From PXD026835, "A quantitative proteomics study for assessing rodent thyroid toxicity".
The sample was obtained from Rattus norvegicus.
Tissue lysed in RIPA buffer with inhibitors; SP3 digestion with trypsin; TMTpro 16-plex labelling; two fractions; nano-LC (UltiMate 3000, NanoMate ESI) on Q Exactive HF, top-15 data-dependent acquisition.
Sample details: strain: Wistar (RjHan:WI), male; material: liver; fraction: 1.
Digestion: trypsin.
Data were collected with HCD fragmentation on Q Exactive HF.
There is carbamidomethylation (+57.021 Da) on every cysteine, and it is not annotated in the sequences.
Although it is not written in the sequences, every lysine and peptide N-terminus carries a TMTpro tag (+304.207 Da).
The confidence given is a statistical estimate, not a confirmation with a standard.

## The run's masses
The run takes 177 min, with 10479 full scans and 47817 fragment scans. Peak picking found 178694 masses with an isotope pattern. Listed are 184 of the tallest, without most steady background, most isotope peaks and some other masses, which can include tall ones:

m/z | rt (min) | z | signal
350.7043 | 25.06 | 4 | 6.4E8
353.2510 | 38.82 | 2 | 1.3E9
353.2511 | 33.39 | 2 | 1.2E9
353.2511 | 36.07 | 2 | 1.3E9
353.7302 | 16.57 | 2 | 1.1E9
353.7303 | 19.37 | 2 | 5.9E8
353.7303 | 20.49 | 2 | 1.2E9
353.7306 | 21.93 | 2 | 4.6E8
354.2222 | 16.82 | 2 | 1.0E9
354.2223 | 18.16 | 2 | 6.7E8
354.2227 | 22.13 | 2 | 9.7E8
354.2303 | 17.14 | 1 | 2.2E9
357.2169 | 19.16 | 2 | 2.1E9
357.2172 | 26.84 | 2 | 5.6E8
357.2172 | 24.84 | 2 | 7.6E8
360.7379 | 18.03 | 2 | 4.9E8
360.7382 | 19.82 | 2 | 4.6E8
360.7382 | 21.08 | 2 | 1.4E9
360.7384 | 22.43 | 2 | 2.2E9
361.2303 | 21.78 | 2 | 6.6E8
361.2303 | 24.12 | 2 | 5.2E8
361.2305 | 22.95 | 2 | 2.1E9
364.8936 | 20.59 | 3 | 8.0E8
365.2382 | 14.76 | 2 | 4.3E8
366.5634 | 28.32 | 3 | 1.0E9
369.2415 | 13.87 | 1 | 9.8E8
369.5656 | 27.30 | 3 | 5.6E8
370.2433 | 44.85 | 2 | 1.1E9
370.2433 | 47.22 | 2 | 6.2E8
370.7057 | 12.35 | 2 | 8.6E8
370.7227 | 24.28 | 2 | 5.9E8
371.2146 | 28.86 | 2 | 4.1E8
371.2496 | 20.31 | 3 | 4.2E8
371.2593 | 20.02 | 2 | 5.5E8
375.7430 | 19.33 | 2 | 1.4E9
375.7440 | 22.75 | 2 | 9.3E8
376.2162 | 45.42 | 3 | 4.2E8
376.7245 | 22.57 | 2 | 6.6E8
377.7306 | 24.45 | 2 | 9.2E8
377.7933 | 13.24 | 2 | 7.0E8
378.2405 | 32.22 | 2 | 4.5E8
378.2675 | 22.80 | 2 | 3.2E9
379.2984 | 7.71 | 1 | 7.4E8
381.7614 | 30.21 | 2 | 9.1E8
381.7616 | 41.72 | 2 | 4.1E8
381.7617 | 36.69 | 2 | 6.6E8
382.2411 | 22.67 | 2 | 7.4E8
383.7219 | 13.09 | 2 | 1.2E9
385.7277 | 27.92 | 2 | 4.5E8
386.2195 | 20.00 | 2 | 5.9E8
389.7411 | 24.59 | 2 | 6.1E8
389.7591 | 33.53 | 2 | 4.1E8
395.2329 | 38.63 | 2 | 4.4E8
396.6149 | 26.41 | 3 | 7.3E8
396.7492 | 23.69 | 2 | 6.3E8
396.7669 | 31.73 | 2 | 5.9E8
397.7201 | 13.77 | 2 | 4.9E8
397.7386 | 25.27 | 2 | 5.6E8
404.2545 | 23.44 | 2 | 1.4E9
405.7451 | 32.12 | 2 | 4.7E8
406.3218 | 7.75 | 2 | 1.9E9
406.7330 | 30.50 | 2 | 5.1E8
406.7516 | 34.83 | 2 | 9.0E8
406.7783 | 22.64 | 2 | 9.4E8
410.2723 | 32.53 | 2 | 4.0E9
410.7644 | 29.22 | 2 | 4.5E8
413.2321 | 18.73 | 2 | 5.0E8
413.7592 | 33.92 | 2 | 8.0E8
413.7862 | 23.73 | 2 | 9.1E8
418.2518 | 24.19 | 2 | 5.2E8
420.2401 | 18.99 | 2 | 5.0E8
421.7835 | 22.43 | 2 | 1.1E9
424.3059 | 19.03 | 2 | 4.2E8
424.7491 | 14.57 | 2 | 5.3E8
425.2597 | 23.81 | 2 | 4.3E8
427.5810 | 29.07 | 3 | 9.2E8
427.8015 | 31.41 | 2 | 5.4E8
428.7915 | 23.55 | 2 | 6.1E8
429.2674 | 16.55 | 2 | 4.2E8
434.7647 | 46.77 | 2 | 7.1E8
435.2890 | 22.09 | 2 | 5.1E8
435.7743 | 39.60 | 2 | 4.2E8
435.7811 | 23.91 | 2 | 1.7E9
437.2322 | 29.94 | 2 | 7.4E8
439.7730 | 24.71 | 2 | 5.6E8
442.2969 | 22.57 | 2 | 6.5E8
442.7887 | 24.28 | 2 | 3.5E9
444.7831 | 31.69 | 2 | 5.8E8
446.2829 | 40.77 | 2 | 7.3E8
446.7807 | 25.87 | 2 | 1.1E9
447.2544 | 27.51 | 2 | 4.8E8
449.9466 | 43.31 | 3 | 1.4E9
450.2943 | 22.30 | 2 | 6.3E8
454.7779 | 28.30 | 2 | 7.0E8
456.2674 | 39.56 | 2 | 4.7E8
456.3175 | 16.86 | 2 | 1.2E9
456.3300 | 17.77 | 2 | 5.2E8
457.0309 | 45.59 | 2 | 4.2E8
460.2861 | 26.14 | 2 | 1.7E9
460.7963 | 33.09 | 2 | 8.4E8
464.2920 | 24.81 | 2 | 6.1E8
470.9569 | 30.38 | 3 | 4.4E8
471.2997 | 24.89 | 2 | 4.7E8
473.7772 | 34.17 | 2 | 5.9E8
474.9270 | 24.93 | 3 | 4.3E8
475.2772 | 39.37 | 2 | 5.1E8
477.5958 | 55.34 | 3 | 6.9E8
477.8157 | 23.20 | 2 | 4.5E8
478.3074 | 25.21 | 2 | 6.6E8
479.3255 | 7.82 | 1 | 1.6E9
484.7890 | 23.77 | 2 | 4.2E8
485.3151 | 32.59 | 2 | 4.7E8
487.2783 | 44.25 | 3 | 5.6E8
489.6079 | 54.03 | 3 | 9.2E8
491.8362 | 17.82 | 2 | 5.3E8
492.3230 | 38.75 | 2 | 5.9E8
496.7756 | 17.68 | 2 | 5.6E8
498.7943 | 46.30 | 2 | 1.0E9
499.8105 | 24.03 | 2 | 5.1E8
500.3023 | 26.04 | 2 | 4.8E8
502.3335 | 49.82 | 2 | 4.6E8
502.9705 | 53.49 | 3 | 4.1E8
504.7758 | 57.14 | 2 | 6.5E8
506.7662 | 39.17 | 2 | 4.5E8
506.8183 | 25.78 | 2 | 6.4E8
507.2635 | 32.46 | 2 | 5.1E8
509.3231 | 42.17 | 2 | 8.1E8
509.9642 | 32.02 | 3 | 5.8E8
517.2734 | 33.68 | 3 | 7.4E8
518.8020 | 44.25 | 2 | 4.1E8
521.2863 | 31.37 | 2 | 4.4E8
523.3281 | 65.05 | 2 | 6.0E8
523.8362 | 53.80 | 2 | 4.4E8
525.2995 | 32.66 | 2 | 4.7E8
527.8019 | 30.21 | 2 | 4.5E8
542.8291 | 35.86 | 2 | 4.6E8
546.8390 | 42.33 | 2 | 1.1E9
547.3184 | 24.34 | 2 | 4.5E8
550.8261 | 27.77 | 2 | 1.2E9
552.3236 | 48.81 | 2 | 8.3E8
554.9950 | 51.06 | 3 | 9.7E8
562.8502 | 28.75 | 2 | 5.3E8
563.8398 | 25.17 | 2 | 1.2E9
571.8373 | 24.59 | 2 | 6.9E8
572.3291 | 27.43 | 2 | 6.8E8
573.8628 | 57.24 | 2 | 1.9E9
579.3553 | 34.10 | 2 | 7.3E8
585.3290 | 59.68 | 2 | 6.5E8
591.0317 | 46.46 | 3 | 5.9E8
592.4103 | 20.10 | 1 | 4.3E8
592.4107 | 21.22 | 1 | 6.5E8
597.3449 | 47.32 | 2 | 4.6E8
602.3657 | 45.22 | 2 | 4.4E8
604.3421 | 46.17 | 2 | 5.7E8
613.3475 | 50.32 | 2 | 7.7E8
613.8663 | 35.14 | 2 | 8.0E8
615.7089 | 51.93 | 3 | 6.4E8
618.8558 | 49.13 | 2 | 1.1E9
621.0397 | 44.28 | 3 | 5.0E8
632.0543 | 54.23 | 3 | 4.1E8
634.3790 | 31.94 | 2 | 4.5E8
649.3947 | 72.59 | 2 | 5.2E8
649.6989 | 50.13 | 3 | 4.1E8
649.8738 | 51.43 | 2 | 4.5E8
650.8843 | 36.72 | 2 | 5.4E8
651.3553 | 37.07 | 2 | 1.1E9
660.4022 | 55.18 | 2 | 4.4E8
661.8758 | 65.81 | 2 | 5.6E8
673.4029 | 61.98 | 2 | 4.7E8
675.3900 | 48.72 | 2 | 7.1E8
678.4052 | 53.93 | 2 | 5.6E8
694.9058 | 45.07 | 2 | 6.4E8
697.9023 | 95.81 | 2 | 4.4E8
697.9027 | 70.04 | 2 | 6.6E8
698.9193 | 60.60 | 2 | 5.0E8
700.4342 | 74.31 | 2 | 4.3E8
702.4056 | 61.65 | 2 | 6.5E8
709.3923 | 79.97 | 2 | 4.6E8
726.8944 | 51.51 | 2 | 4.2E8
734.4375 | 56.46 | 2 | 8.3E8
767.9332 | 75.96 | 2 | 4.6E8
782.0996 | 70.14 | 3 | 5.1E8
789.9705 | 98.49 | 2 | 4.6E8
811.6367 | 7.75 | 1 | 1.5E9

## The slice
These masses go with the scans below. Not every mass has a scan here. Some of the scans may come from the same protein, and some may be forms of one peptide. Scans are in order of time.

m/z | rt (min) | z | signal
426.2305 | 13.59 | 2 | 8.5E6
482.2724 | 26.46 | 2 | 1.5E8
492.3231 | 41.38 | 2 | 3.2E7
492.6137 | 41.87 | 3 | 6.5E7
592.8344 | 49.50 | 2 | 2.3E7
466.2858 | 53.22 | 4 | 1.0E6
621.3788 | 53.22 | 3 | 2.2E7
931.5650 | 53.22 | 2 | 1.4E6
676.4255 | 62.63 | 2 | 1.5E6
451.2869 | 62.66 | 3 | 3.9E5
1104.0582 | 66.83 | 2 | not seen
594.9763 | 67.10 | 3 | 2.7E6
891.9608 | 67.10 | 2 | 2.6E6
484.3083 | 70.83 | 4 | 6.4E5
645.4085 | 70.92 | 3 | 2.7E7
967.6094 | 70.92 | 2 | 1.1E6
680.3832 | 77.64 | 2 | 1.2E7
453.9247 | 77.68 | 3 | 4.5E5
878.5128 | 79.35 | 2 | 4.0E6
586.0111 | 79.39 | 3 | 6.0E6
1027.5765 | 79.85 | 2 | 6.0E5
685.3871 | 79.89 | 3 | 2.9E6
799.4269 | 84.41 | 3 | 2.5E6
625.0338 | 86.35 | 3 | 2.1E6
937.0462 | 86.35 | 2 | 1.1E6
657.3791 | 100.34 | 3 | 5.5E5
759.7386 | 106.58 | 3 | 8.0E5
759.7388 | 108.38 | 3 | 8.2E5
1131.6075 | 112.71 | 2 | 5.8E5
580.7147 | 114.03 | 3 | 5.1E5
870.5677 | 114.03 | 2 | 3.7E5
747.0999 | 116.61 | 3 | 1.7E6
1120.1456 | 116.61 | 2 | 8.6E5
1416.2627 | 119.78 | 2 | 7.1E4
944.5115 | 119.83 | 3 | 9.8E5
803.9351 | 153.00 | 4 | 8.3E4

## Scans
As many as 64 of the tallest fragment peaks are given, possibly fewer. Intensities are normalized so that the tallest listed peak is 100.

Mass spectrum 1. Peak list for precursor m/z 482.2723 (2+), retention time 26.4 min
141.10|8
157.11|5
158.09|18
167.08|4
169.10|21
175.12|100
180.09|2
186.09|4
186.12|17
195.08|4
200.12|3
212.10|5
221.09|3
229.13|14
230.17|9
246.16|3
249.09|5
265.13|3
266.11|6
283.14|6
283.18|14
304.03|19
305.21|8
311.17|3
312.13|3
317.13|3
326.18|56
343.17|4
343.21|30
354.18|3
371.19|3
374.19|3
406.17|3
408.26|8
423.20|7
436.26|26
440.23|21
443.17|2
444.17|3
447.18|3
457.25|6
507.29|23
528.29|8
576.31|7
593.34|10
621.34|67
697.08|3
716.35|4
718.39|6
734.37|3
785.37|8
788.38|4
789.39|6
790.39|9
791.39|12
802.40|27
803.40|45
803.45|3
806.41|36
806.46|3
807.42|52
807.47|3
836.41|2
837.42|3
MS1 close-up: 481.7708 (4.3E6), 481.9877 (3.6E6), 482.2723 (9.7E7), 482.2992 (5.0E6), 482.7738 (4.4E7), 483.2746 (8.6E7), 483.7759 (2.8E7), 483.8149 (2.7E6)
Assignment: unassigned

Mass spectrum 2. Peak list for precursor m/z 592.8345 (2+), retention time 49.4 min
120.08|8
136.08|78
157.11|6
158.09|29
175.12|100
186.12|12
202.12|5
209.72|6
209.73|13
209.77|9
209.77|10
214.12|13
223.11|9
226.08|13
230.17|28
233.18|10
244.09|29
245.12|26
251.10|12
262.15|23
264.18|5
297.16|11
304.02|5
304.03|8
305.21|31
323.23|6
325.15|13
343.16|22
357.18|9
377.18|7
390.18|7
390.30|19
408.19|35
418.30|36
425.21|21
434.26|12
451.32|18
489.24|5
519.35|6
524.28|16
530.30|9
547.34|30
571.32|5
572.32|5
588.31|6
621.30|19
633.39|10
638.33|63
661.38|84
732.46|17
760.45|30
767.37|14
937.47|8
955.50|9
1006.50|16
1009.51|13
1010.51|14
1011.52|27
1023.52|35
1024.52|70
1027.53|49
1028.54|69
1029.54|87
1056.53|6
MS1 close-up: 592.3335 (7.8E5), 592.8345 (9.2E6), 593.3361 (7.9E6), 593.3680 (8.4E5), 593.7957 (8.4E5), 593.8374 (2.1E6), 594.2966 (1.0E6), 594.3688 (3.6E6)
Assignment: IENVYSR (0.99)
Protein: Long-chain-fatty-acid--CoA ligase 5 (Acsl5, O88813)
Annotated peaks: 175.12 [y1], 661.38 [b3], 136.08 [imm(Y)], 638.33 [y5], 418.30 [b1], 408.19 [y3-17], 305.21 [tag ion], 760.45 [b4], 547.34 [b2], 244.09 [int(EN)], 158.09 [y1-17], 245.12 [y2-17], 262.15 [y2], 343.16 [int(ENV)], 425.21 [y3], 621.30 [y5-17], 390.30 [a1], 732.46 [a4], 524.28 [y4], 767.37 [y6], 226.08 [int(EN-18)], 214.12 [int(NV)], 325.15 [int(ENV-18)], 251.10 [int(YS)], 186.12 [int(NV-28)], 633.39 [a3], 223.11 [int(YS-28)], 377.18 [int(NVY)], 157.11 [y1-18], 519.35 [a2]

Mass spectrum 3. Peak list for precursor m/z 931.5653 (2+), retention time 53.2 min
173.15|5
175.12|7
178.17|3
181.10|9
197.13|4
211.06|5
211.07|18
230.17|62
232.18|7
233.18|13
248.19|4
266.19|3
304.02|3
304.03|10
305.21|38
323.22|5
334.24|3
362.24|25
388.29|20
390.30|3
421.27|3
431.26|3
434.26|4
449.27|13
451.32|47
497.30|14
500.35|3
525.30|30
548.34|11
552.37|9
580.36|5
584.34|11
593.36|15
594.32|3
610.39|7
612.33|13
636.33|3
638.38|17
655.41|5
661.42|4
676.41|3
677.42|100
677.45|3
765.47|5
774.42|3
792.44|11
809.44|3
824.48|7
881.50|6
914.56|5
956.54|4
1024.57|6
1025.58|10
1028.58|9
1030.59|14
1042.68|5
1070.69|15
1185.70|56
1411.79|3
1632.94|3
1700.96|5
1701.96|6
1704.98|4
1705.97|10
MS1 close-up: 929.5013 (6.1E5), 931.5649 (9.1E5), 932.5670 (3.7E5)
Assignment: GYLKDPEK (0.99)
Protein: Long-chain-fatty-acid--CoA ligase 5 (Acsl5, O88813)
Annotated peaks: 677.42 [y3], 451.32 [y1], 305.21 [tag ion], 525.30 [b2], 362.24 [b1], 638.38 [b3], 593.36 [b5(2+)], 1070.69 [b4], 497.30 [a2], 548.34 [int(KD)], 792.44 [y4], 610.39 [a3], 824.48 [int(YLKD)], 580.36 [y2], 661.42 [int(LKD)], 334.24 [a1], 774.42 [y4-18]

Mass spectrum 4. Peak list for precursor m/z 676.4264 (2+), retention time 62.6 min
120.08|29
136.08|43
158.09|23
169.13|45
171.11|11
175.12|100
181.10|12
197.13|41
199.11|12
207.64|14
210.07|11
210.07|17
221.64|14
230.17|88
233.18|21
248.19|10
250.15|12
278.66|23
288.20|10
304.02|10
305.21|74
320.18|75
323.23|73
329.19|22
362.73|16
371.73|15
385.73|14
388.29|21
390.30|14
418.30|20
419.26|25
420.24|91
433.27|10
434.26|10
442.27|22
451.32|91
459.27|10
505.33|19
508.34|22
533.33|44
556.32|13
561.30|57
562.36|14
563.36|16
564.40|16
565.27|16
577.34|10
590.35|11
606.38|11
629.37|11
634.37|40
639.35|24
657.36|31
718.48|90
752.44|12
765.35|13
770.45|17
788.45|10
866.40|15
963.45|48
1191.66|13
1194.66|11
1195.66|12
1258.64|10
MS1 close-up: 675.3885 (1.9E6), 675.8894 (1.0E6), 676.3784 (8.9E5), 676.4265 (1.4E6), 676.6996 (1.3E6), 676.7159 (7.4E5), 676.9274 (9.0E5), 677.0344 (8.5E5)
Assignment: DLTPGLK (0.90)
Protein: Long-chain-fatty-acid--CoA ligase 5 (Acsl5, O88813) (or a close relative)
Annotated peaks: 420.24 [b1], 451.32 [y1], 718.48 [y4], 305.21 [tag ion], 533.33 [b2], 634.37 [b3], 505.33 [a2], 564.40 [y2], 606.38 [a3], 788.45 [b5]
Further peaks fit a co-eluting peptide: HGGTIPVVPTAEFQDR (3+, m/z 676.70): 175.12 [y1], 556.32 [b3], 565.27 [y4], 657.36 [b4], 765.35 [y6], 770.45 [b5], 866.40 [y7], 963.45 [y8], 1258.64 [y11]

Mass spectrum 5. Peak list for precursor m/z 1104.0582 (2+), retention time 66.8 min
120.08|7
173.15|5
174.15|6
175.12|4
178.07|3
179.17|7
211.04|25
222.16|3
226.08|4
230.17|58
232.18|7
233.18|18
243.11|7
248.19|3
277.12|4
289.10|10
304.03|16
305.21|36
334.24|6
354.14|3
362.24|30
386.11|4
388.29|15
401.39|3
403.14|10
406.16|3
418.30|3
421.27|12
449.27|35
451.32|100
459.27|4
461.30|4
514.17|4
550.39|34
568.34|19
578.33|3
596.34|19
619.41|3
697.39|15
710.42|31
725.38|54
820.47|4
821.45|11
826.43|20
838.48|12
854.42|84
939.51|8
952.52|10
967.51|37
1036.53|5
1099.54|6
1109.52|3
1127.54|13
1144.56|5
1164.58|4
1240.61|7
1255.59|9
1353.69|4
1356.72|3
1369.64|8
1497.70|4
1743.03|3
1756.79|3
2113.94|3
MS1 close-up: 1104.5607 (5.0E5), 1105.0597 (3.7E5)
Assignment: GSFEELCQNQCVK (0.99)
Protein: Long-chain-fatty-acid--CoA ligase 5 (Acsl5, O88813)
Annotated peaks: 451.32 [y1], 854.42 [b5], 725.38 [b4], 967.51 [b6], 305.21 [tag ion], 449.27 [b2], 550.39 [y2], 710.42 [y3], 362.24 [b1], 826.43 [a5], 568.34 [a3], 596.34 [b3], 697.39 [a4], 1127.54 [b7], 838.48 [y4], 421.27 [a2], 821.45 [y4-17], 289.10 [int(CQ)], 403.14 [int(CQN)], 952.52 [y5], 1255.59 [b8], 1369.64 [b9], 939.51 [a6], 1240.61 [y7], 243.11 [int(QN)], 120.08 [imm(F)], 1099.54 [a7], 334.24 [a1], 1497.70 [b10], 820.47 [y4-18], 1353.69 [y8], 277.12 [int(FE)], 406.16 [int(FEE)], 578.33 [b3-18], 1756.79 [b12], 1109.52 [b7-18]

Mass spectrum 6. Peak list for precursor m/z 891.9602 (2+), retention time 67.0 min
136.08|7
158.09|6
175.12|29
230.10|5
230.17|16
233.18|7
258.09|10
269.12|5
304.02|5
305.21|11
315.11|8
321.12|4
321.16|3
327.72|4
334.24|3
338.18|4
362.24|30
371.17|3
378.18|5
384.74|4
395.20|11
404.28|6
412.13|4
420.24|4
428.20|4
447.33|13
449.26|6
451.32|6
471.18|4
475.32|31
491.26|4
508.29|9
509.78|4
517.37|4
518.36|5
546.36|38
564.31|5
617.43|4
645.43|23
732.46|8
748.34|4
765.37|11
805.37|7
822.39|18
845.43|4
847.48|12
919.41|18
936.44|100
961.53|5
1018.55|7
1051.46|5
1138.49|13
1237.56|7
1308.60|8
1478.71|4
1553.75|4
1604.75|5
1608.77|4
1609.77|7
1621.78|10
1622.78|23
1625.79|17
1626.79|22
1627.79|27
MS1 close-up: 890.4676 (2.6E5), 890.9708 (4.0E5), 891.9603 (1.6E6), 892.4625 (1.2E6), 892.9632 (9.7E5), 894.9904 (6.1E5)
Assignment: GLAVSDNGPCLGYR (0.99)
Protein: Long-chain-fatty-acid--CoA ligase 5 (Acsl5, O88813)
Annotated peaks: 936.44 [y8], 546.36 [b3], 475.32 [b2], 362.24 [b1], 175.12 [y1], 645.43 [b4], 919.41 [y8-17], 822.39 [y7], 447.33 [a2], 1138.49 [y10], 847.48 [b6], 305.21 [tag ion], 395.20 [y3], 765.37 [y6], 258.09 [int(PC)], 508.29 [y4], 315.11 [int(GPC)], 1308.60 [y12], 732.46 [b5], 1237.56 [y11], 136.08 [imm(Y)], 805.37 [y7-17], 1018.55 [b8], 158.09 [y1-17], 1051.46 [y9], 518.36 [a3], 961.53 [b7], 378.18 [y3-17], 230.10 [int(PC-28)], 269.12 [int(NGP)], 748.34 [y6-17], 428.20 [int(GPCL)], 617.43 [a4], 491.26 [y4-17], 338.18 [y2], 334.24 [a1], 371.17 [int(PCL)], 321.16 [y2-17]

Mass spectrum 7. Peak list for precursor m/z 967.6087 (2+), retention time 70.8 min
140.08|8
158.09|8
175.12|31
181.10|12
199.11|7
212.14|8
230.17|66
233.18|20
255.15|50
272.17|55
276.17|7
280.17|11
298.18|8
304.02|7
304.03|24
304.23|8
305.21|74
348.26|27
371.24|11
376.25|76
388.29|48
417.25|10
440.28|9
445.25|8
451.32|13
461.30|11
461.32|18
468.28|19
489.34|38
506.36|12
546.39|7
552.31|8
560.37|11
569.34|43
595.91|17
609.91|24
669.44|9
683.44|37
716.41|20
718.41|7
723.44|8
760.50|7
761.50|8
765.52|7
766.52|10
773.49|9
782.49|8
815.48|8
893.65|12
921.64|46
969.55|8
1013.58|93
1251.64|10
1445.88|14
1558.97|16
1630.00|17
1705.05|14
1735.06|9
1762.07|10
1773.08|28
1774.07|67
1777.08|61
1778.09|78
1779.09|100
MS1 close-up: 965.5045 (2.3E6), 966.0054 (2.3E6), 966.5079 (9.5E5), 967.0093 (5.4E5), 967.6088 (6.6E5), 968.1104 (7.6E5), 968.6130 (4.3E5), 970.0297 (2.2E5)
Assignment: ALKPTVFPTVPR (0.99)
Protein: Long-chain-fatty-acid--CoA ligase 5 (Acsl5, O88813)
Annotated peaks: 1013.58 [y9], 376.25 [b1], 305.21 [tag ion], 272.17 [y2], 255.15 [y2-17], 921.64 [b3], 569.34 [y5], 489.34 [b2], 683.44 [b7(2+)], 175.12 [y1], 348.26 [a1], 609.91 [b6(2+)], 716.41 [y6], 1558.97 [y11], 1445.88 [y10], 181.10 [int(PT-18)], 893.65 [a3], 280.17 [int(PTV-18)], 371.24 [y3], 773.49 [b9-18(2+)], 782.49 [b9(2+)], 158.09 [y1-17], 723.44 [y10(2+)], 298.18 [int(PTV)], 445.25 [int(PTVF)], 552.31 [y5-17], 815.48 [y7], 199.11 [int(PT)], 546.39 [int(LK)]

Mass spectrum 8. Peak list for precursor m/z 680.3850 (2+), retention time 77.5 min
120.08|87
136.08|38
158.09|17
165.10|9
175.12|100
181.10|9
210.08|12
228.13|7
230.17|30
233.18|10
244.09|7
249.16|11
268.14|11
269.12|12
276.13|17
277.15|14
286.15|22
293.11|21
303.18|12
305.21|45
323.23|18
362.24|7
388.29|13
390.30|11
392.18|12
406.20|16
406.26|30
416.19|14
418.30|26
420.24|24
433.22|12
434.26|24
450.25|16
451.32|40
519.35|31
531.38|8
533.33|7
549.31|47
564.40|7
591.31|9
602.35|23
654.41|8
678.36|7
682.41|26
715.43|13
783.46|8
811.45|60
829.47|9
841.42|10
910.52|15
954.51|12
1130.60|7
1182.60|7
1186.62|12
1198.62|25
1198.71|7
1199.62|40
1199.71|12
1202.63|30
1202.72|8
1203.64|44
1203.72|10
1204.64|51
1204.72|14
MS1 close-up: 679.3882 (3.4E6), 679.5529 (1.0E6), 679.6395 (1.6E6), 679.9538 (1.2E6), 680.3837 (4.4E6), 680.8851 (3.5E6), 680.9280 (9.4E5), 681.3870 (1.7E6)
Assignment: TLYEVFQR (0.99)
Protein: Long-chain-fatty-acid--CoA ligase 5 (Acsl5, O88813)
Annotated peaks: 175.12 [y1], 120.08 [imm(F)], 811.45 [b4], 549.31 [y4], 305.21 [tag ion], 136.08 [imm(Y)], 519.35 [b2], 406.26 [b1], 682.41 [b3], 286.15 [y2-17], 293.11 [int(YE)], 158.09 [y1-17], 276.13 [int(FQ)], 406.20 [int(LYE)], 450.25 [y3], 910.52 [b5], 277.15 [int(LY)], 433.22 [y3-17], 954.51 [y7], 303.18 [y2], 392.18 [int(YEV)], 249.16 [int(LY-28)], 841.42 [y6], 783.46 [a4], 654.41 [a3], 678.36 [y5]

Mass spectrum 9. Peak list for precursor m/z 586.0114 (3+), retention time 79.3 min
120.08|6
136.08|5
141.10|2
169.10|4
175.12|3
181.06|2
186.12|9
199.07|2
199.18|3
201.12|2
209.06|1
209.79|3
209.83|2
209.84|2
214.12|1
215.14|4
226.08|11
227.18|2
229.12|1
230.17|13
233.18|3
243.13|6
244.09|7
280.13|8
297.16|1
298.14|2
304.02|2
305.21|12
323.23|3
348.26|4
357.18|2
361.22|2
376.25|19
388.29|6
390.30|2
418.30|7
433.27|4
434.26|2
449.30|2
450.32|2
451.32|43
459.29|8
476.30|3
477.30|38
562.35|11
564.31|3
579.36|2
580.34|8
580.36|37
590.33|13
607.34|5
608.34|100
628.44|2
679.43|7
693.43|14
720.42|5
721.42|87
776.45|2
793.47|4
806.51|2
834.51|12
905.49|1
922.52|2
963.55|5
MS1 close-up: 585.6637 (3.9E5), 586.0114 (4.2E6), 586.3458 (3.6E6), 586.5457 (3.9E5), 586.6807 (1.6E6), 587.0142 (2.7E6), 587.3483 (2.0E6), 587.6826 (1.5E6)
Assignment: ATMLIENVEK (0.99)
Protein: Long-chain-fatty-acid--CoA ligase 5 (Acsl5, O88813)
Annotated peaks: 608.34 [b3], 721.42 [b4], 451.32 [y1], 477.30 [b2], 580.36 [y2], 376.25 [b1], 693.43 [a4], 590.33 [b3-18], 305.21 [tag ion], 834.51 [b5], 226.08 [int(EN-18)], 562.35 [y2-18], 186.12 [int(NV-28)], 459.29 [b2-18], 244.09 [int(EN)], 679.43 [y3], 243.13 [int(IE)], 963.55 [b6], 215.14 [int(IE-28)], 348.26 [a1], 793.47 [y4], 199.18 [int(LI-28)], 227.18 [int(LI)], 776.45 [y4-17], 201.12 [int(VE-28)], 357.18 [int(IEN)], 449.30 [a2], 806.51 [a5], 922.52 [y5], 229.12 [int(VE)], 905.49 [y5-17], 214.12 [int(NV)]

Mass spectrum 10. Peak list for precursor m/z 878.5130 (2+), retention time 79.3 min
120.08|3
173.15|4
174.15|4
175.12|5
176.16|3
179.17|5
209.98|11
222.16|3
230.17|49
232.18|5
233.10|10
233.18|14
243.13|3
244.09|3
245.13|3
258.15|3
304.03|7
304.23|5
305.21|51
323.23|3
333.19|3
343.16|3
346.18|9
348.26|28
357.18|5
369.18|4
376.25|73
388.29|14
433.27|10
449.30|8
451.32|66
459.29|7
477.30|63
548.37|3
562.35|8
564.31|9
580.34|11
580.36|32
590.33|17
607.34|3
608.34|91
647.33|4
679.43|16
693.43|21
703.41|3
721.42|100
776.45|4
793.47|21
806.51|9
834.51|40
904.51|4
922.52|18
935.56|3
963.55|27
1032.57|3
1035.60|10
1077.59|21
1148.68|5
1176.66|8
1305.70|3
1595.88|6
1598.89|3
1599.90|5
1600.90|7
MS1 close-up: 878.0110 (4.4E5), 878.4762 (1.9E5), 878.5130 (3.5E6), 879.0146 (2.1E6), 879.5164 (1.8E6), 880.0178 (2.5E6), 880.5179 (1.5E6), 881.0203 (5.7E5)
Same neutral mass as scan 9, in a different charge state and at about the same time. Recurring here: scan 9's b4, b5, b6, y1, y2, y3, y4 and y5.
Assignment: ATMLIENVEK (0.99)
Protein: Long-chain-fatty-acid--CoA ligase 5 (Acsl5, O88813)
Annotated peaks: 721.42 [b4], 608.34 [b3], 376.25 [b1], 451.32 [y1], 477.30 [b2], 305.21 [tag ion], 834.51 [b5], 580.36 [y2], 348.26 [a1], 963.55 [b6], 1077.59 [b7], 793.47 [y4], 693.43 [a4], 922.52 [y5], 590.33 [b3-18], 679.43 [y3], 580.34 [a3], 1035.60 [y6], 233.10 [int(TM)], 346.18 [int(TML)], 806.51 [a5], 562.35 [y2-18], 449.30 [a2], 1176.66 [b8], 459.29 [b2-18], 1148.68 [y7], 357.18 [int(IEN)], 776.45 [y4-17], 904.51 [y5-18], 1305.70 [b9], 243.13 [int(IE)], 343.16 [int(ENV)], 245.13 [int(ML)], 935.56 [a6], 703.41 [b4-18], 244.09 [int(EN)]

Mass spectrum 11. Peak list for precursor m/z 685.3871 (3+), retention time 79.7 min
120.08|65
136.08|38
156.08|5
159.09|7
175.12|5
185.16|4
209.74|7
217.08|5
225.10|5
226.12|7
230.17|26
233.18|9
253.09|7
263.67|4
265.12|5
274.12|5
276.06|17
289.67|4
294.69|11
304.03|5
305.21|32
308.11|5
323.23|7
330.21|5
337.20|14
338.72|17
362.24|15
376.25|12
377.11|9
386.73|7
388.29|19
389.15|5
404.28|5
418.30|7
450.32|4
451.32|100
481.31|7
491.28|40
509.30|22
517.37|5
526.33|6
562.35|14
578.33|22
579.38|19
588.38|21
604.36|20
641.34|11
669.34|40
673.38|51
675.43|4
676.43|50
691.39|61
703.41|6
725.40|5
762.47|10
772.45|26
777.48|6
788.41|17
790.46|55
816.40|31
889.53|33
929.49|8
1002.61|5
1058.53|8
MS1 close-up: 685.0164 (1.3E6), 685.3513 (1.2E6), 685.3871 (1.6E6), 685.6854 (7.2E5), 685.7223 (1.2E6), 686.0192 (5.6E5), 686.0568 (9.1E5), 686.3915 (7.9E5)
Assignment: ADISVVICDTPQK (0.99)
Protein: Long-chain-fatty-acid--CoA ligase 5 (Acsl5, O88813)
Annotated peaks: 451.32 [y1], 691.39 [b4], 790.46 [b5], 673.38 [b4-18], 676.43 [y3], 491.28 [b2], 889.53 [b6], 305.21 [tag ion], 772.45 [b5-18], 604.36 [b3], 579.38 [y2], 338.72 [y3(2+)], 276.06 [int(CD)], 562.35 [y2-17], 376.25 [b1], 762.47 [a5], 377.11 [int(CDT)], 226.12 [int(PQ)], 777.48 [y4], 217.08 [int(DT)], 274.12 [int(IC)], 389.15 [int(ICD)], 1002.61 [b7], 330.21 [y3-17(2+)]

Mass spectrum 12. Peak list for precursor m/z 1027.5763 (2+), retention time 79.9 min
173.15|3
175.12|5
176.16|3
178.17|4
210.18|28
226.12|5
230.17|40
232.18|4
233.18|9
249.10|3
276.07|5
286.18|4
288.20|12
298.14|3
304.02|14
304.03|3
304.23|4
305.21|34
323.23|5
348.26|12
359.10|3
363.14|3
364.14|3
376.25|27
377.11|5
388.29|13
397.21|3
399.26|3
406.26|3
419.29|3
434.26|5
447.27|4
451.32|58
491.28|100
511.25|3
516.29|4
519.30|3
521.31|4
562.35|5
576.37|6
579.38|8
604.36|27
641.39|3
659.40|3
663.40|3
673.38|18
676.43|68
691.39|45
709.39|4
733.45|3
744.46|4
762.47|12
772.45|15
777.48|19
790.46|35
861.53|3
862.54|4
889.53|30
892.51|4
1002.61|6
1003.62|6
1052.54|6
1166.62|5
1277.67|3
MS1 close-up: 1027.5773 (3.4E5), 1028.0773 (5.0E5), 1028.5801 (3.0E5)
Same neutral mass as scan 11, at another charge and at about the same time. Shared peaks include that scan's b4, b5, b6, b7, y1, y2, y3 and y4.
Assignment: ADISVVICDTPQK (0.99)
Protein: Long-chain-fatty-acid--CoA ligase 5 (Acsl5, O88813)
Annotated peaks: 491.28 [b2], 676.43 [y3], 451.32 [y1], 691.39 [b4], 790.46 [b5], 305.21 [tag ion], 889.53 [b6], 376.25 [b1], 604.36 [b3], 777.48 [y4], 673.38 [b4-18], 772.45 [b5-18], 762.47 [a5], 348.26 [a1], 579.38 [y2], 1003.62 [b7 isotope], 1052.54 [y6], 576.37 [a3], 1002.61 [b7], 377.11 [int(CDT)], 276.07 [int(CD)], 226.12 [int(PQ)], 562.35 [y2-17], 892.51 [y5], 286.18 [int(SVV)], 359.10 [int(CDT-18)], 1277.67 [b9], 663.40 [a4], 399.26 [int(ISVV)], 861.53 [a6], 659.40 [y3-17]

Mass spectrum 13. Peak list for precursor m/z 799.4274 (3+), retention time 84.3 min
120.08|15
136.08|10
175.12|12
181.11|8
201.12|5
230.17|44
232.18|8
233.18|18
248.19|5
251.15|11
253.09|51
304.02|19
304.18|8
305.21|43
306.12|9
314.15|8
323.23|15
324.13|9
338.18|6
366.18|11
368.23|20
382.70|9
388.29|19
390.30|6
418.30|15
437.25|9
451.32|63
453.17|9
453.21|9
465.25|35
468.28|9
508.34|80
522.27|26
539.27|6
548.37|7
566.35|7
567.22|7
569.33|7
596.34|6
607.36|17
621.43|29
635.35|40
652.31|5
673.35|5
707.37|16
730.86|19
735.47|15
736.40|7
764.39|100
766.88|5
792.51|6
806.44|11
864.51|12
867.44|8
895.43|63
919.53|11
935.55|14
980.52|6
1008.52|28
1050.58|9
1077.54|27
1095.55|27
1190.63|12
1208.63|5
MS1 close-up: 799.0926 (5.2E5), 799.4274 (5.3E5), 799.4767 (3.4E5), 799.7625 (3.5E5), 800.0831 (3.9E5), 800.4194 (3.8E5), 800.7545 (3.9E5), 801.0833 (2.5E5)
Assignment: CGIEMLSLHDAENLGK with an M+1 precursor (0.99)
Protein: Long-chain-fatty-acid--CoA ligase 5 (Acsl5, O88813)
Annotated peaks: 764.39 [b4], 508.34 [y2], 451.32 [y1], 895.43 [b5], 253.09 [int(HD)], 305.21 [tag ion], 635.35 [b3], 465.25 [b1], 621.43 [y3], 1008.52 [b6], 1077.54 [b7-18], 1095.55 [b7], 522.27 [b2], 730.86 [b10(2+)], 607.36 [a3], 735.47 [y4], 935.55 [y6], 864.51 [y5], 1190.63 [b8-18], 366.18 [int(LHD)], 251.15 [int(LH)], 468.28 [y6(2+)], 1050.58 [y7], 453.21 [int(SLHD)], 437.25 [a1], 453.17 [int(HDAE)], 324.13 [int(HDA)], 867.44 [a5], 736.40 [a4], 980.52 [a6], 338.18 [int(SLH)], 201.12 [int(LS)], 673.35 [b9(2+)], 1208.63 [b8]

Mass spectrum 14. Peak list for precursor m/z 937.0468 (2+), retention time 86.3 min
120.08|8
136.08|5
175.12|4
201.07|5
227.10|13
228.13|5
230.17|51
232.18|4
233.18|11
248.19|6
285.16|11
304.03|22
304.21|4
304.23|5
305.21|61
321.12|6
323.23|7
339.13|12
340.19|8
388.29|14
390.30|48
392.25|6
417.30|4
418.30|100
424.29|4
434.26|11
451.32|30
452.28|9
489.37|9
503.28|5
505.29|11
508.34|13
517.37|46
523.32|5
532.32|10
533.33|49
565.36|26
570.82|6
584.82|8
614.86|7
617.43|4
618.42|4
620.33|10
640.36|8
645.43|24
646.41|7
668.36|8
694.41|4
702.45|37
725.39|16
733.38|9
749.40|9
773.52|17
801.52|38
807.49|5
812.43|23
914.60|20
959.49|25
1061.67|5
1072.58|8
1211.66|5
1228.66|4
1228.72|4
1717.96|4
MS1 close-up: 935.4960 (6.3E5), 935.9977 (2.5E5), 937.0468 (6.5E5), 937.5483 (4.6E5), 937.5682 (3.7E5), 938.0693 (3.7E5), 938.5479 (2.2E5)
Assignment: LVQGVIFSCGGK (0.99)
Protein: Long-chain-fatty-acid--CoA ligase 5 (Acsl5, O88813)
Annotated peaks: 418.30 [b1], 305.21 [tag ion], 390.30 [a1], 517.37 [b2], 801.52 [b5], 702.45 [b4], 451.32 [y1], 565.36 [y3], 959.49 [y6], 645.43 [b3], 812.43 [y5], 914.60 [b6], 773.52 [a5], 725.39 [y4], 508.34 [y2], 285.16 [int(VQG)], 489.37 [a2], 1072.58 [y7], 120.08 [imm(F)], 1061.67 [b7], 228.13 [int(VQ)], 1228.66 [y9], 617.43 [a3]

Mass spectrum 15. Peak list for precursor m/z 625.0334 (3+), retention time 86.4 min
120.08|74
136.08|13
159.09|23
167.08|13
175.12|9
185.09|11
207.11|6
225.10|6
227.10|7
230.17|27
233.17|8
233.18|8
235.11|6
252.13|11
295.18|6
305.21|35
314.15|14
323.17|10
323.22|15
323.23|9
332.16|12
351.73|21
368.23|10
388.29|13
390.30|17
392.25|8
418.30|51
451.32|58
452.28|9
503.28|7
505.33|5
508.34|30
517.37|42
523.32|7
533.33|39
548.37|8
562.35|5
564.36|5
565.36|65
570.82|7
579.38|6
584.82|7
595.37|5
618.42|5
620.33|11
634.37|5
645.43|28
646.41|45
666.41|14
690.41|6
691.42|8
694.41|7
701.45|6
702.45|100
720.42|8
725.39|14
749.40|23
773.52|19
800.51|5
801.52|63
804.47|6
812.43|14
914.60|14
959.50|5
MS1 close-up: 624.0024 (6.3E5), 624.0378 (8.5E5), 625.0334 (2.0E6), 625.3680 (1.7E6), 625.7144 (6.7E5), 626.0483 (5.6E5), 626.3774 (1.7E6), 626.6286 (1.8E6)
Same neutral mass as scan 14, at another charge and at about the same time. Shared peaks include that scan's b5, b6, y1, y2, y3, y4, y5 and y6.
Assignment: LVQGVIFSCGGK (0.99)
Protein: Long-chain-fatty-acid--CoA ligase 5 (Acsl5, O88813)
Annotated peaks: 702.45 [b4], 120.08 [imm(F)], 565.36 [y3], 801.52 [b5], 451.32 [y1], 418.30 [b1], 517.37 [b2], 305.21 [tag ion], 508.34 [y2], 645.43 [b3], 773.52 [a5], 390.30 [a1], 725.39 [y4], 914.60 [b6], 812.43 [y5], 235.11 [int(FS)], 207.11 [int(FS-28)], 959.50 [y6]

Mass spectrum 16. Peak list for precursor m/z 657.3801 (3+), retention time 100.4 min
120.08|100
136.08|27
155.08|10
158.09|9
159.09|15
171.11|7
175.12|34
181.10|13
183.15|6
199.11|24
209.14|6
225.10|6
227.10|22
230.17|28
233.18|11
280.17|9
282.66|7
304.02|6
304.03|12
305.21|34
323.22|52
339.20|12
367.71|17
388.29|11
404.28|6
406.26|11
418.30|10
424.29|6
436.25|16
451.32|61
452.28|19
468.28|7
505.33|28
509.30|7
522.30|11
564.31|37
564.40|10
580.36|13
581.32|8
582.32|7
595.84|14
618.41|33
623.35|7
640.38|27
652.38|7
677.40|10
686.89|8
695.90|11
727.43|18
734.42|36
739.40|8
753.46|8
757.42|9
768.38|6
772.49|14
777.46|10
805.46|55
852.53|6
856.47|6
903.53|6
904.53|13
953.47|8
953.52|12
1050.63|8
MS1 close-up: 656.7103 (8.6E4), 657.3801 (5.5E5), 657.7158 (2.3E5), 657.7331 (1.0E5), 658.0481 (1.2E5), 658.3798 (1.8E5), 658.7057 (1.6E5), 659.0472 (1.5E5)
Assignment: MQLGAVLPEFEK (0.99)
Protein: Solute carrier family 25 member 16 (Slc25a16, P16261)
Annotated peaks: 120.08 [imm(F)], 451.32 [y1], 805.46 [b5], 564.31 [b2], 734.42 [b4], 305.21 [tag ion], 727.43 [y3], 436.25 [b1], 904.53 [b6], 580.36 [y2], 953.52 [y5], 677.40 [b3], 777.46 [a5], 856.47 [y4]

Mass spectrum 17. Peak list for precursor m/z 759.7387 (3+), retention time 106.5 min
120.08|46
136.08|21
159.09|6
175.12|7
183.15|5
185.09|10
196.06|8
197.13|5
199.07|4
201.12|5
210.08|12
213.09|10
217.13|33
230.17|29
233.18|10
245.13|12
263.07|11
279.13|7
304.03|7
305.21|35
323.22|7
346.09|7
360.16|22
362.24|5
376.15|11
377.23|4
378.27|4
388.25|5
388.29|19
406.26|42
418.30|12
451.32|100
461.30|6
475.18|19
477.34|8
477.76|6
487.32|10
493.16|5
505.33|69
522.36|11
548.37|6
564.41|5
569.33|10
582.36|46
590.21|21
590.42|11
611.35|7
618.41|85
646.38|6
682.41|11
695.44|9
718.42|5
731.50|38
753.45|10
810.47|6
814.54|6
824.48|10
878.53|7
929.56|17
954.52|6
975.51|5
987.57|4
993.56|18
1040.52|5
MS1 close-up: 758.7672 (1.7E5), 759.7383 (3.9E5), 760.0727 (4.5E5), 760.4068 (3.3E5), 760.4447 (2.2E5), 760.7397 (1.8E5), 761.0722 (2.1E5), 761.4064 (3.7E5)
Assignment: TVILM[Oxidation]DPFDDDLMK (0.99)
Protein: Long-chain-fatty-acid--CoA ligase 5 (Acsl5, O88813)
Annotated peaks: 451.32 [y1], 618.41 [b3], 505.33 [b2], 120.08 [imm(F)], 582.36 [y2], 406.26 [b1], 731.50 [b4], 305.21 [tag ion], 217.13 [int(PF-28)], 360.16 [int(DPF)], 590.21 [int(PFDDD)], 475.18 [int(DPFD)], 993.56 [b6], 929.56 [b6-64], 245.13 [int(PF)], 590.42 [a3], 263.07 [int(M[Oxidation]D)], 376.15 [int(LM[Oxidation]D)], 487.32 [b2-18], 185.09 [int(DP-28)], 213.09 [int(DP)], 695.44 [y3], 477.34 [a2], 346.09 [int(DDD)], 878.53 [b5], 814.54 [b5-64], 810.47 [y4], 1040.52 [y6], 493.16 [int(FDDD)], 378.27 [a1]

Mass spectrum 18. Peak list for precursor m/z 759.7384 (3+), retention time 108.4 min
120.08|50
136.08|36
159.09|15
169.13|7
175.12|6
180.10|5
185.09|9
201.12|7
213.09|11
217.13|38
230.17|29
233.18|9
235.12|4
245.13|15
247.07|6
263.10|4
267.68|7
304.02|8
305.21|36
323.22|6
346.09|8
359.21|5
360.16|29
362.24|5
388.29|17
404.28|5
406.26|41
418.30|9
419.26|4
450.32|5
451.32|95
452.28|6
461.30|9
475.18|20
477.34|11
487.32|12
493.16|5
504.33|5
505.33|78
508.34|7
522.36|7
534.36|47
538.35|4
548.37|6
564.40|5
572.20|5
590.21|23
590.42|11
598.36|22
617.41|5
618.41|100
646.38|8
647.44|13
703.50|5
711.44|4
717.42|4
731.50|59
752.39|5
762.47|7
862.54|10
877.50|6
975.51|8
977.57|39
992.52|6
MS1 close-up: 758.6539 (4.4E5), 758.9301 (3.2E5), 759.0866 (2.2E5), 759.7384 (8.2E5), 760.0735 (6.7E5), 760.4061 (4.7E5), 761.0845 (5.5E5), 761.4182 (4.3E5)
Same precursor as scan 17, but 2 min later. A modification may sit on another residue here, which would move the fragments between the two sites. Shared peaks include that scan's b1, b2, b3, b4 and y1.
Assignment: TVILMDPFDDDLM[Oxidation]K (0.99)
Protein: Long-chain-fatty-acid--CoA ligase 5 (Acsl5, O88813)
Annotated peaks: 618.41 [b3], 451.32 [y1], 505.33 [b2], 731.50 [b4], 120.08 [imm(F)], 534.36 [y2-64], 406.26 [b1], 977.57 [b6], 217.13 [int(PF-28)], 305.21 [tag ion], 360.16 [int(DPF)], 590.21 [int(PFDDD)], 598.36 [y2], 475.18 [int(DPFD)], 245.13 [int(PF)], 647.44 [y3-64], 487.32 [b2-18], 590.42 [a3], 213.09 [int(DP)], 477.34 [a2], 862.54 [b5], 185.09 [int(DP-28)], 346.09 [int(DDD)], 762.47 [y4-64], 877.50 [y5-64], 992.52 [y6-64], 247.07 [int(MD)], 493.16 [int(FDDD)], 703.50 [a4], 263.10 [int(FD)], 711.44 [y3]

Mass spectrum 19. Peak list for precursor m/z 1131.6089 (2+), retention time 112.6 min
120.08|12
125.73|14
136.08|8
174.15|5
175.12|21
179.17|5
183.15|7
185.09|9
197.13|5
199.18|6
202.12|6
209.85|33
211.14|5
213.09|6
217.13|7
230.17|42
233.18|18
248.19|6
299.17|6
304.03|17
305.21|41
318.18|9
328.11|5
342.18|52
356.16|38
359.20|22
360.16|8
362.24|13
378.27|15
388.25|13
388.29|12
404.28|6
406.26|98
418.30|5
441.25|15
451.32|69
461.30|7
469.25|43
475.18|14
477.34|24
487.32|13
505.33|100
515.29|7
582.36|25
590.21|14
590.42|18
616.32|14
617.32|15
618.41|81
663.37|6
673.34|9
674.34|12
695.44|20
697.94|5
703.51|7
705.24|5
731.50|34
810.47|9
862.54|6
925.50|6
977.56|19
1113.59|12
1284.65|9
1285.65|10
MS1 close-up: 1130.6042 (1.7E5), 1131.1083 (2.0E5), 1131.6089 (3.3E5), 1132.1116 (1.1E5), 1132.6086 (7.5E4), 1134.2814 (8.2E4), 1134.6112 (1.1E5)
Assignment: TVILMDPFDDDLMK with an M+1 precursor (0.99)
Protein: Long-chain-fatty-acid--CoA ligase 5 (Acsl5, O88813)
Annotated peaks: 505.33 [b2], 406.26 [b1], 618.41 [b3], 451.32 [y1], 305.21 [tag ion], 731.50 [b4], 582.36 [y2], 477.34 [a2], 695.44 [y3], 977.56 [b6], 590.42 [a3], 378.27 [a1], 475.18 [int(DPFD)], 590.21 [int(PFDDD)], 487.32 [b2-18], 120.08 [imm(F)], 1285.65 [y8 isotope], 810.47 [y4], 185.09 [int(DP-28)], 1284.65 [y8], 360.16 [int(LMD)], 703.51 [a4], 925.50 [y5], 213.09 [int(DP)], 862.54 [b5]

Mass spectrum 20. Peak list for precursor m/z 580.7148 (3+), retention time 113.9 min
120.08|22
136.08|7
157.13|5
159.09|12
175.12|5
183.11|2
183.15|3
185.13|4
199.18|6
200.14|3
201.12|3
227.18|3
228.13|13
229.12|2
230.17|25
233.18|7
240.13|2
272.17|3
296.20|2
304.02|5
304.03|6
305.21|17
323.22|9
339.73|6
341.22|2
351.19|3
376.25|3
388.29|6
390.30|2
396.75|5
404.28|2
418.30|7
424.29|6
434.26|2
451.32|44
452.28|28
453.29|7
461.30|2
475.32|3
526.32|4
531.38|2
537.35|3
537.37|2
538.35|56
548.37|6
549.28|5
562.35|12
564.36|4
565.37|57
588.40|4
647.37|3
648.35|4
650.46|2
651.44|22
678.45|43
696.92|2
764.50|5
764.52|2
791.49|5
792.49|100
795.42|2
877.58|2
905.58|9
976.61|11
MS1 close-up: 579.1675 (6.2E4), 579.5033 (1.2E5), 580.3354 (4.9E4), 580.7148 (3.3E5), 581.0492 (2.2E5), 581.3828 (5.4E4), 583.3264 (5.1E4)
Assignment: FLLNLAIISK (0.99)
Protein: Long-chain-fatty-acid--CoA ligase 5 (Acsl5, O88813)
Annotated peaks: 792.49 [b4], 565.37 [b2], 538.35 [y2], 451.32 [y1], 678.45 [b3], 452.28 [b1], 651.44 [y3], 120.08 [imm(F)], 305.21 [tag ion], 228.13 [int(LN)], 976.61 [b6], 905.58 [b5], 199.18 [int(LL-28)], 424.29 [a1], 764.50 [a4], 157.13 [int(LA-28)], 185.13 [int(LA)], 201.12 [int(IS)], 200.14 [int(LN-28)], 227.18 [int(LL)], 650.46 [a3], 183.11 [int(IS-18)], 764.52 [y4], 537.37 [a2], 877.58 [a5], 341.22 [int(LLN)]

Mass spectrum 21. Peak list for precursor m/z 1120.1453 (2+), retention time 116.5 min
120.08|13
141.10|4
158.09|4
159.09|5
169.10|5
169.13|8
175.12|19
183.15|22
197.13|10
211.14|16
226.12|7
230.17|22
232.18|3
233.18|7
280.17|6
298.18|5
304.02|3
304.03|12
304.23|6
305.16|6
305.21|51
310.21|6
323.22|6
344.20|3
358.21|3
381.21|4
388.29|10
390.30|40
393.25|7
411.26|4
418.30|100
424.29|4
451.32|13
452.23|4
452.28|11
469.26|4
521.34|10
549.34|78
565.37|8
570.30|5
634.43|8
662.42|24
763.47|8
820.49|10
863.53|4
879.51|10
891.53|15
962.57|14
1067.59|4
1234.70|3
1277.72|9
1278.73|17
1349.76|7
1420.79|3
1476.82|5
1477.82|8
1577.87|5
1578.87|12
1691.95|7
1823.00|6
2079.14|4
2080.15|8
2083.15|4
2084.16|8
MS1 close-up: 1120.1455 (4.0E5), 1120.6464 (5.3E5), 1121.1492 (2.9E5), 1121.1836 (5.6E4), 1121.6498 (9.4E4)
Assignment: LMITGAAPISTPVLTFFR (0.99)
Protein: Long-chain-fatty-acid--CoA ligase 5 (Acsl5, O88813)
Annotated peaks: 418.30 [b1], 549.34 [b2], 305.21 [tag ion], 390.30 [a1], 662.42 [b3], 183.15 [int(PI-28)], 175.12 [y1], 211.14 [int(PI)], 891.53 [b6], 962.57 [b7], 120.08 [imm(F)], 521.34 [a2], 820.49 [b5], 197.13 [int(PV)], 879.51 [y7], 1277.72 [y11], 169.13 [int(PV-28)], 763.47 [b4], 1477.82 [y14 isotope], 634.43 [a3], 280.17 [int(PIS-18)], 310.21 [int(PVL)], 305.16 [y2-17], 570.30 [y4], 1476.82 [y14], 298.18 [int(PIS)], 1577.87 [y15], 169.10 [int(AP)], 141.10 [int(AP-28)], 158.09 [y1-17], 411.26 [int(TPVL)], 469.26 [y3], 1067.59 [y9], 863.53 [a6], 452.23 [y3-17]

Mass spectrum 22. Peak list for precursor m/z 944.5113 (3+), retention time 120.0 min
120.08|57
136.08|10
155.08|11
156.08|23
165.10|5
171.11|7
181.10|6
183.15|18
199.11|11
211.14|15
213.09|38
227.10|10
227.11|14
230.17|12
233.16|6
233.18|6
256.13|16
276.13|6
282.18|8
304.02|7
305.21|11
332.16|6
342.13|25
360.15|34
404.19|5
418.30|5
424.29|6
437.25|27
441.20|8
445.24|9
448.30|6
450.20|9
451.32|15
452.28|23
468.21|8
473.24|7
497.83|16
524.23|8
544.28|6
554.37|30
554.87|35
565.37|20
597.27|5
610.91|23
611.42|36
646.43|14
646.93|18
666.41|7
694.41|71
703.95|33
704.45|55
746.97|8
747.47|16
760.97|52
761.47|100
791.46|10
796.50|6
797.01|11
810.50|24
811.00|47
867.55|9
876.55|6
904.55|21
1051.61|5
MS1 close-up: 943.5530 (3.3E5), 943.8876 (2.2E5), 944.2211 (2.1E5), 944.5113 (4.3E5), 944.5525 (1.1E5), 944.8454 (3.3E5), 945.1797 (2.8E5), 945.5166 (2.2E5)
Assignment: FLEPIFQPTPEDVTISYLPLAH (0.90)
Protein: Long-chain-fatty-acid--CoA ligase 5 (Acsl5, O88813)
Annotated peaks: 694.41 [b3], 120.08 [imm(F)], 437.25 [y4], 342.13 [int(PED)], 156.08 [y1], 452.28 [b1], 904.55 [b5], 565.37 [b2], 227.11 [y2], 305.21 [tag ion], 136.08 [imm(Y)], 791.46 [b4], 441.20 [int(PEDV)], 282.18 [int(PLA)], 666.41 [a3], 876.55 [a5], 424.29 [a1], 1051.61 [b6]

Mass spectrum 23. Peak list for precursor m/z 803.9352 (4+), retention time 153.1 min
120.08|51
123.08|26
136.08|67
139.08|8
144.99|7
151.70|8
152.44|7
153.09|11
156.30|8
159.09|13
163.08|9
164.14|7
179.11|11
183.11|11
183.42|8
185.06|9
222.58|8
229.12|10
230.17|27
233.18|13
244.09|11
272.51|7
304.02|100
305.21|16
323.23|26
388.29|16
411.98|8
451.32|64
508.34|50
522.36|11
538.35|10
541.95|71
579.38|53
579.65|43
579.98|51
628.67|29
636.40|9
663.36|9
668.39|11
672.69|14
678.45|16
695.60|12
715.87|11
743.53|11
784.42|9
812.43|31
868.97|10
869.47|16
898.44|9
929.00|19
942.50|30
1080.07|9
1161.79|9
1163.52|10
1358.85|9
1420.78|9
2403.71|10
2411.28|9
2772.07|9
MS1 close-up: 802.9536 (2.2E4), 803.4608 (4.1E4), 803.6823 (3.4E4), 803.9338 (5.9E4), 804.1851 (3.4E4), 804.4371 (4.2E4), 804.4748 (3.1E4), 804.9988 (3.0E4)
Assignment: unassigned

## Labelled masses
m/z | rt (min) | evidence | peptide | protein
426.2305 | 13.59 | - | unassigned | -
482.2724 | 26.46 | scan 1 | unassigned | -
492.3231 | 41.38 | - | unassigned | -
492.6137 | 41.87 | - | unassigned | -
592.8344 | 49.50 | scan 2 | IENVYSR | Acsl5
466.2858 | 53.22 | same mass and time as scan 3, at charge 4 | GYLKDPEK | Acsl5
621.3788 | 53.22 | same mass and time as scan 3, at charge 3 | GYLKDPEK | Acsl5
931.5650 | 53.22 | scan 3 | GYLKDPEK | Acsl5
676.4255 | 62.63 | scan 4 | DLTPGLK | Acsl5 (or a close relative)
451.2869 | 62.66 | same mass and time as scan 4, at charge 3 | DLTPGLK | Acsl5 (or a close relative)
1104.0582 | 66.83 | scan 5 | GSFEELCQNQCVK | Acsl5
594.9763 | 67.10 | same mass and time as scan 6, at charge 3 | GLAVSDNGPCLGYR | Acsl5
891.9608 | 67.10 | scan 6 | GLAVSDNGPCLGYR | Acsl5
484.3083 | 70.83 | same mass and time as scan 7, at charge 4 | ALKPTVFPTVPR | Acsl5
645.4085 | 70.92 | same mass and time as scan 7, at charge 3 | ALKPTVFPTVPR | Acsl5
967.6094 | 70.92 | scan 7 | ALKPTVFPTVPR | Acsl5
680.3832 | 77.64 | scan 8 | TLYEVFQR | Acsl5
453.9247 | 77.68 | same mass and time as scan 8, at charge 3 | TLYEVFQR | Acsl5
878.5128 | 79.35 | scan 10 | ATMLIENVEK | Acsl5
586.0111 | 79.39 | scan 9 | ATMLIENVEK | Acsl5
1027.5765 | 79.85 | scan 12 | ADISVVICDTPQK | Acsl5
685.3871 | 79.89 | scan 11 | ADISVVICDTPQK | Acsl5
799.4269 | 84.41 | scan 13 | CGIEMLSLHDAENLGK with an M+1 precursor | Acsl5
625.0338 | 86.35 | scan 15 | LVQGVIFSCGGK | Acsl5
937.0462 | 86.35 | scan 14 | LVQGVIFSCGGK | Acsl5
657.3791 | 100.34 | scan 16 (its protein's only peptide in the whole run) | MQLGAVLPEFEK | Slc25a16 (rests on one peptide)
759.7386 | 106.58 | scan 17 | TVILM[Oxidation]DPFDDDLMK | Acsl5
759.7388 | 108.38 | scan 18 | TVILMDPFDDDLM[Oxidation]K | Acsl5
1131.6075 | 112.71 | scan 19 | TVILMDPFDDDLMK with an M+1 precursor | Acsl5
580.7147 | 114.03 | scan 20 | FLLNLAIISK | Acsl5
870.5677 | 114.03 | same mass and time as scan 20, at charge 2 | FLLNLAIISK | Acsl5
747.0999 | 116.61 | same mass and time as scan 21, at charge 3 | LMITGAAPISTPVLTFFR | Acsl5
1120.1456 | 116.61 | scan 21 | LMITGAAPISTPVLTFFR | Acsl5
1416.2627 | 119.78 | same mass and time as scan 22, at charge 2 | FLEPIFQPTPEDVTISYLPLAH | Acsl5
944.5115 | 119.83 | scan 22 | FLEPIFQPTPEDVTISYLPLAH | Acsl5
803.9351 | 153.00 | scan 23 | unassigned | -

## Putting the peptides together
- Scans 2, 3, 4, 5, 6, 7, 8, 9, 10, 11, 12, 13, 14, 15, 17, 18, 19, 20, 21 and 22: 15 peptides of Long-chain-fatty-acid--CoA ligase 5 (Acsl5, O88813). These scans cover residues 76-97, 178-221, 226-241, 288-309, 314-325, 342-353, 373-382, 415-432, 503-510, 558-564 and 604-616 of its 683 residues. 1 of the peptides could also come from a close relative.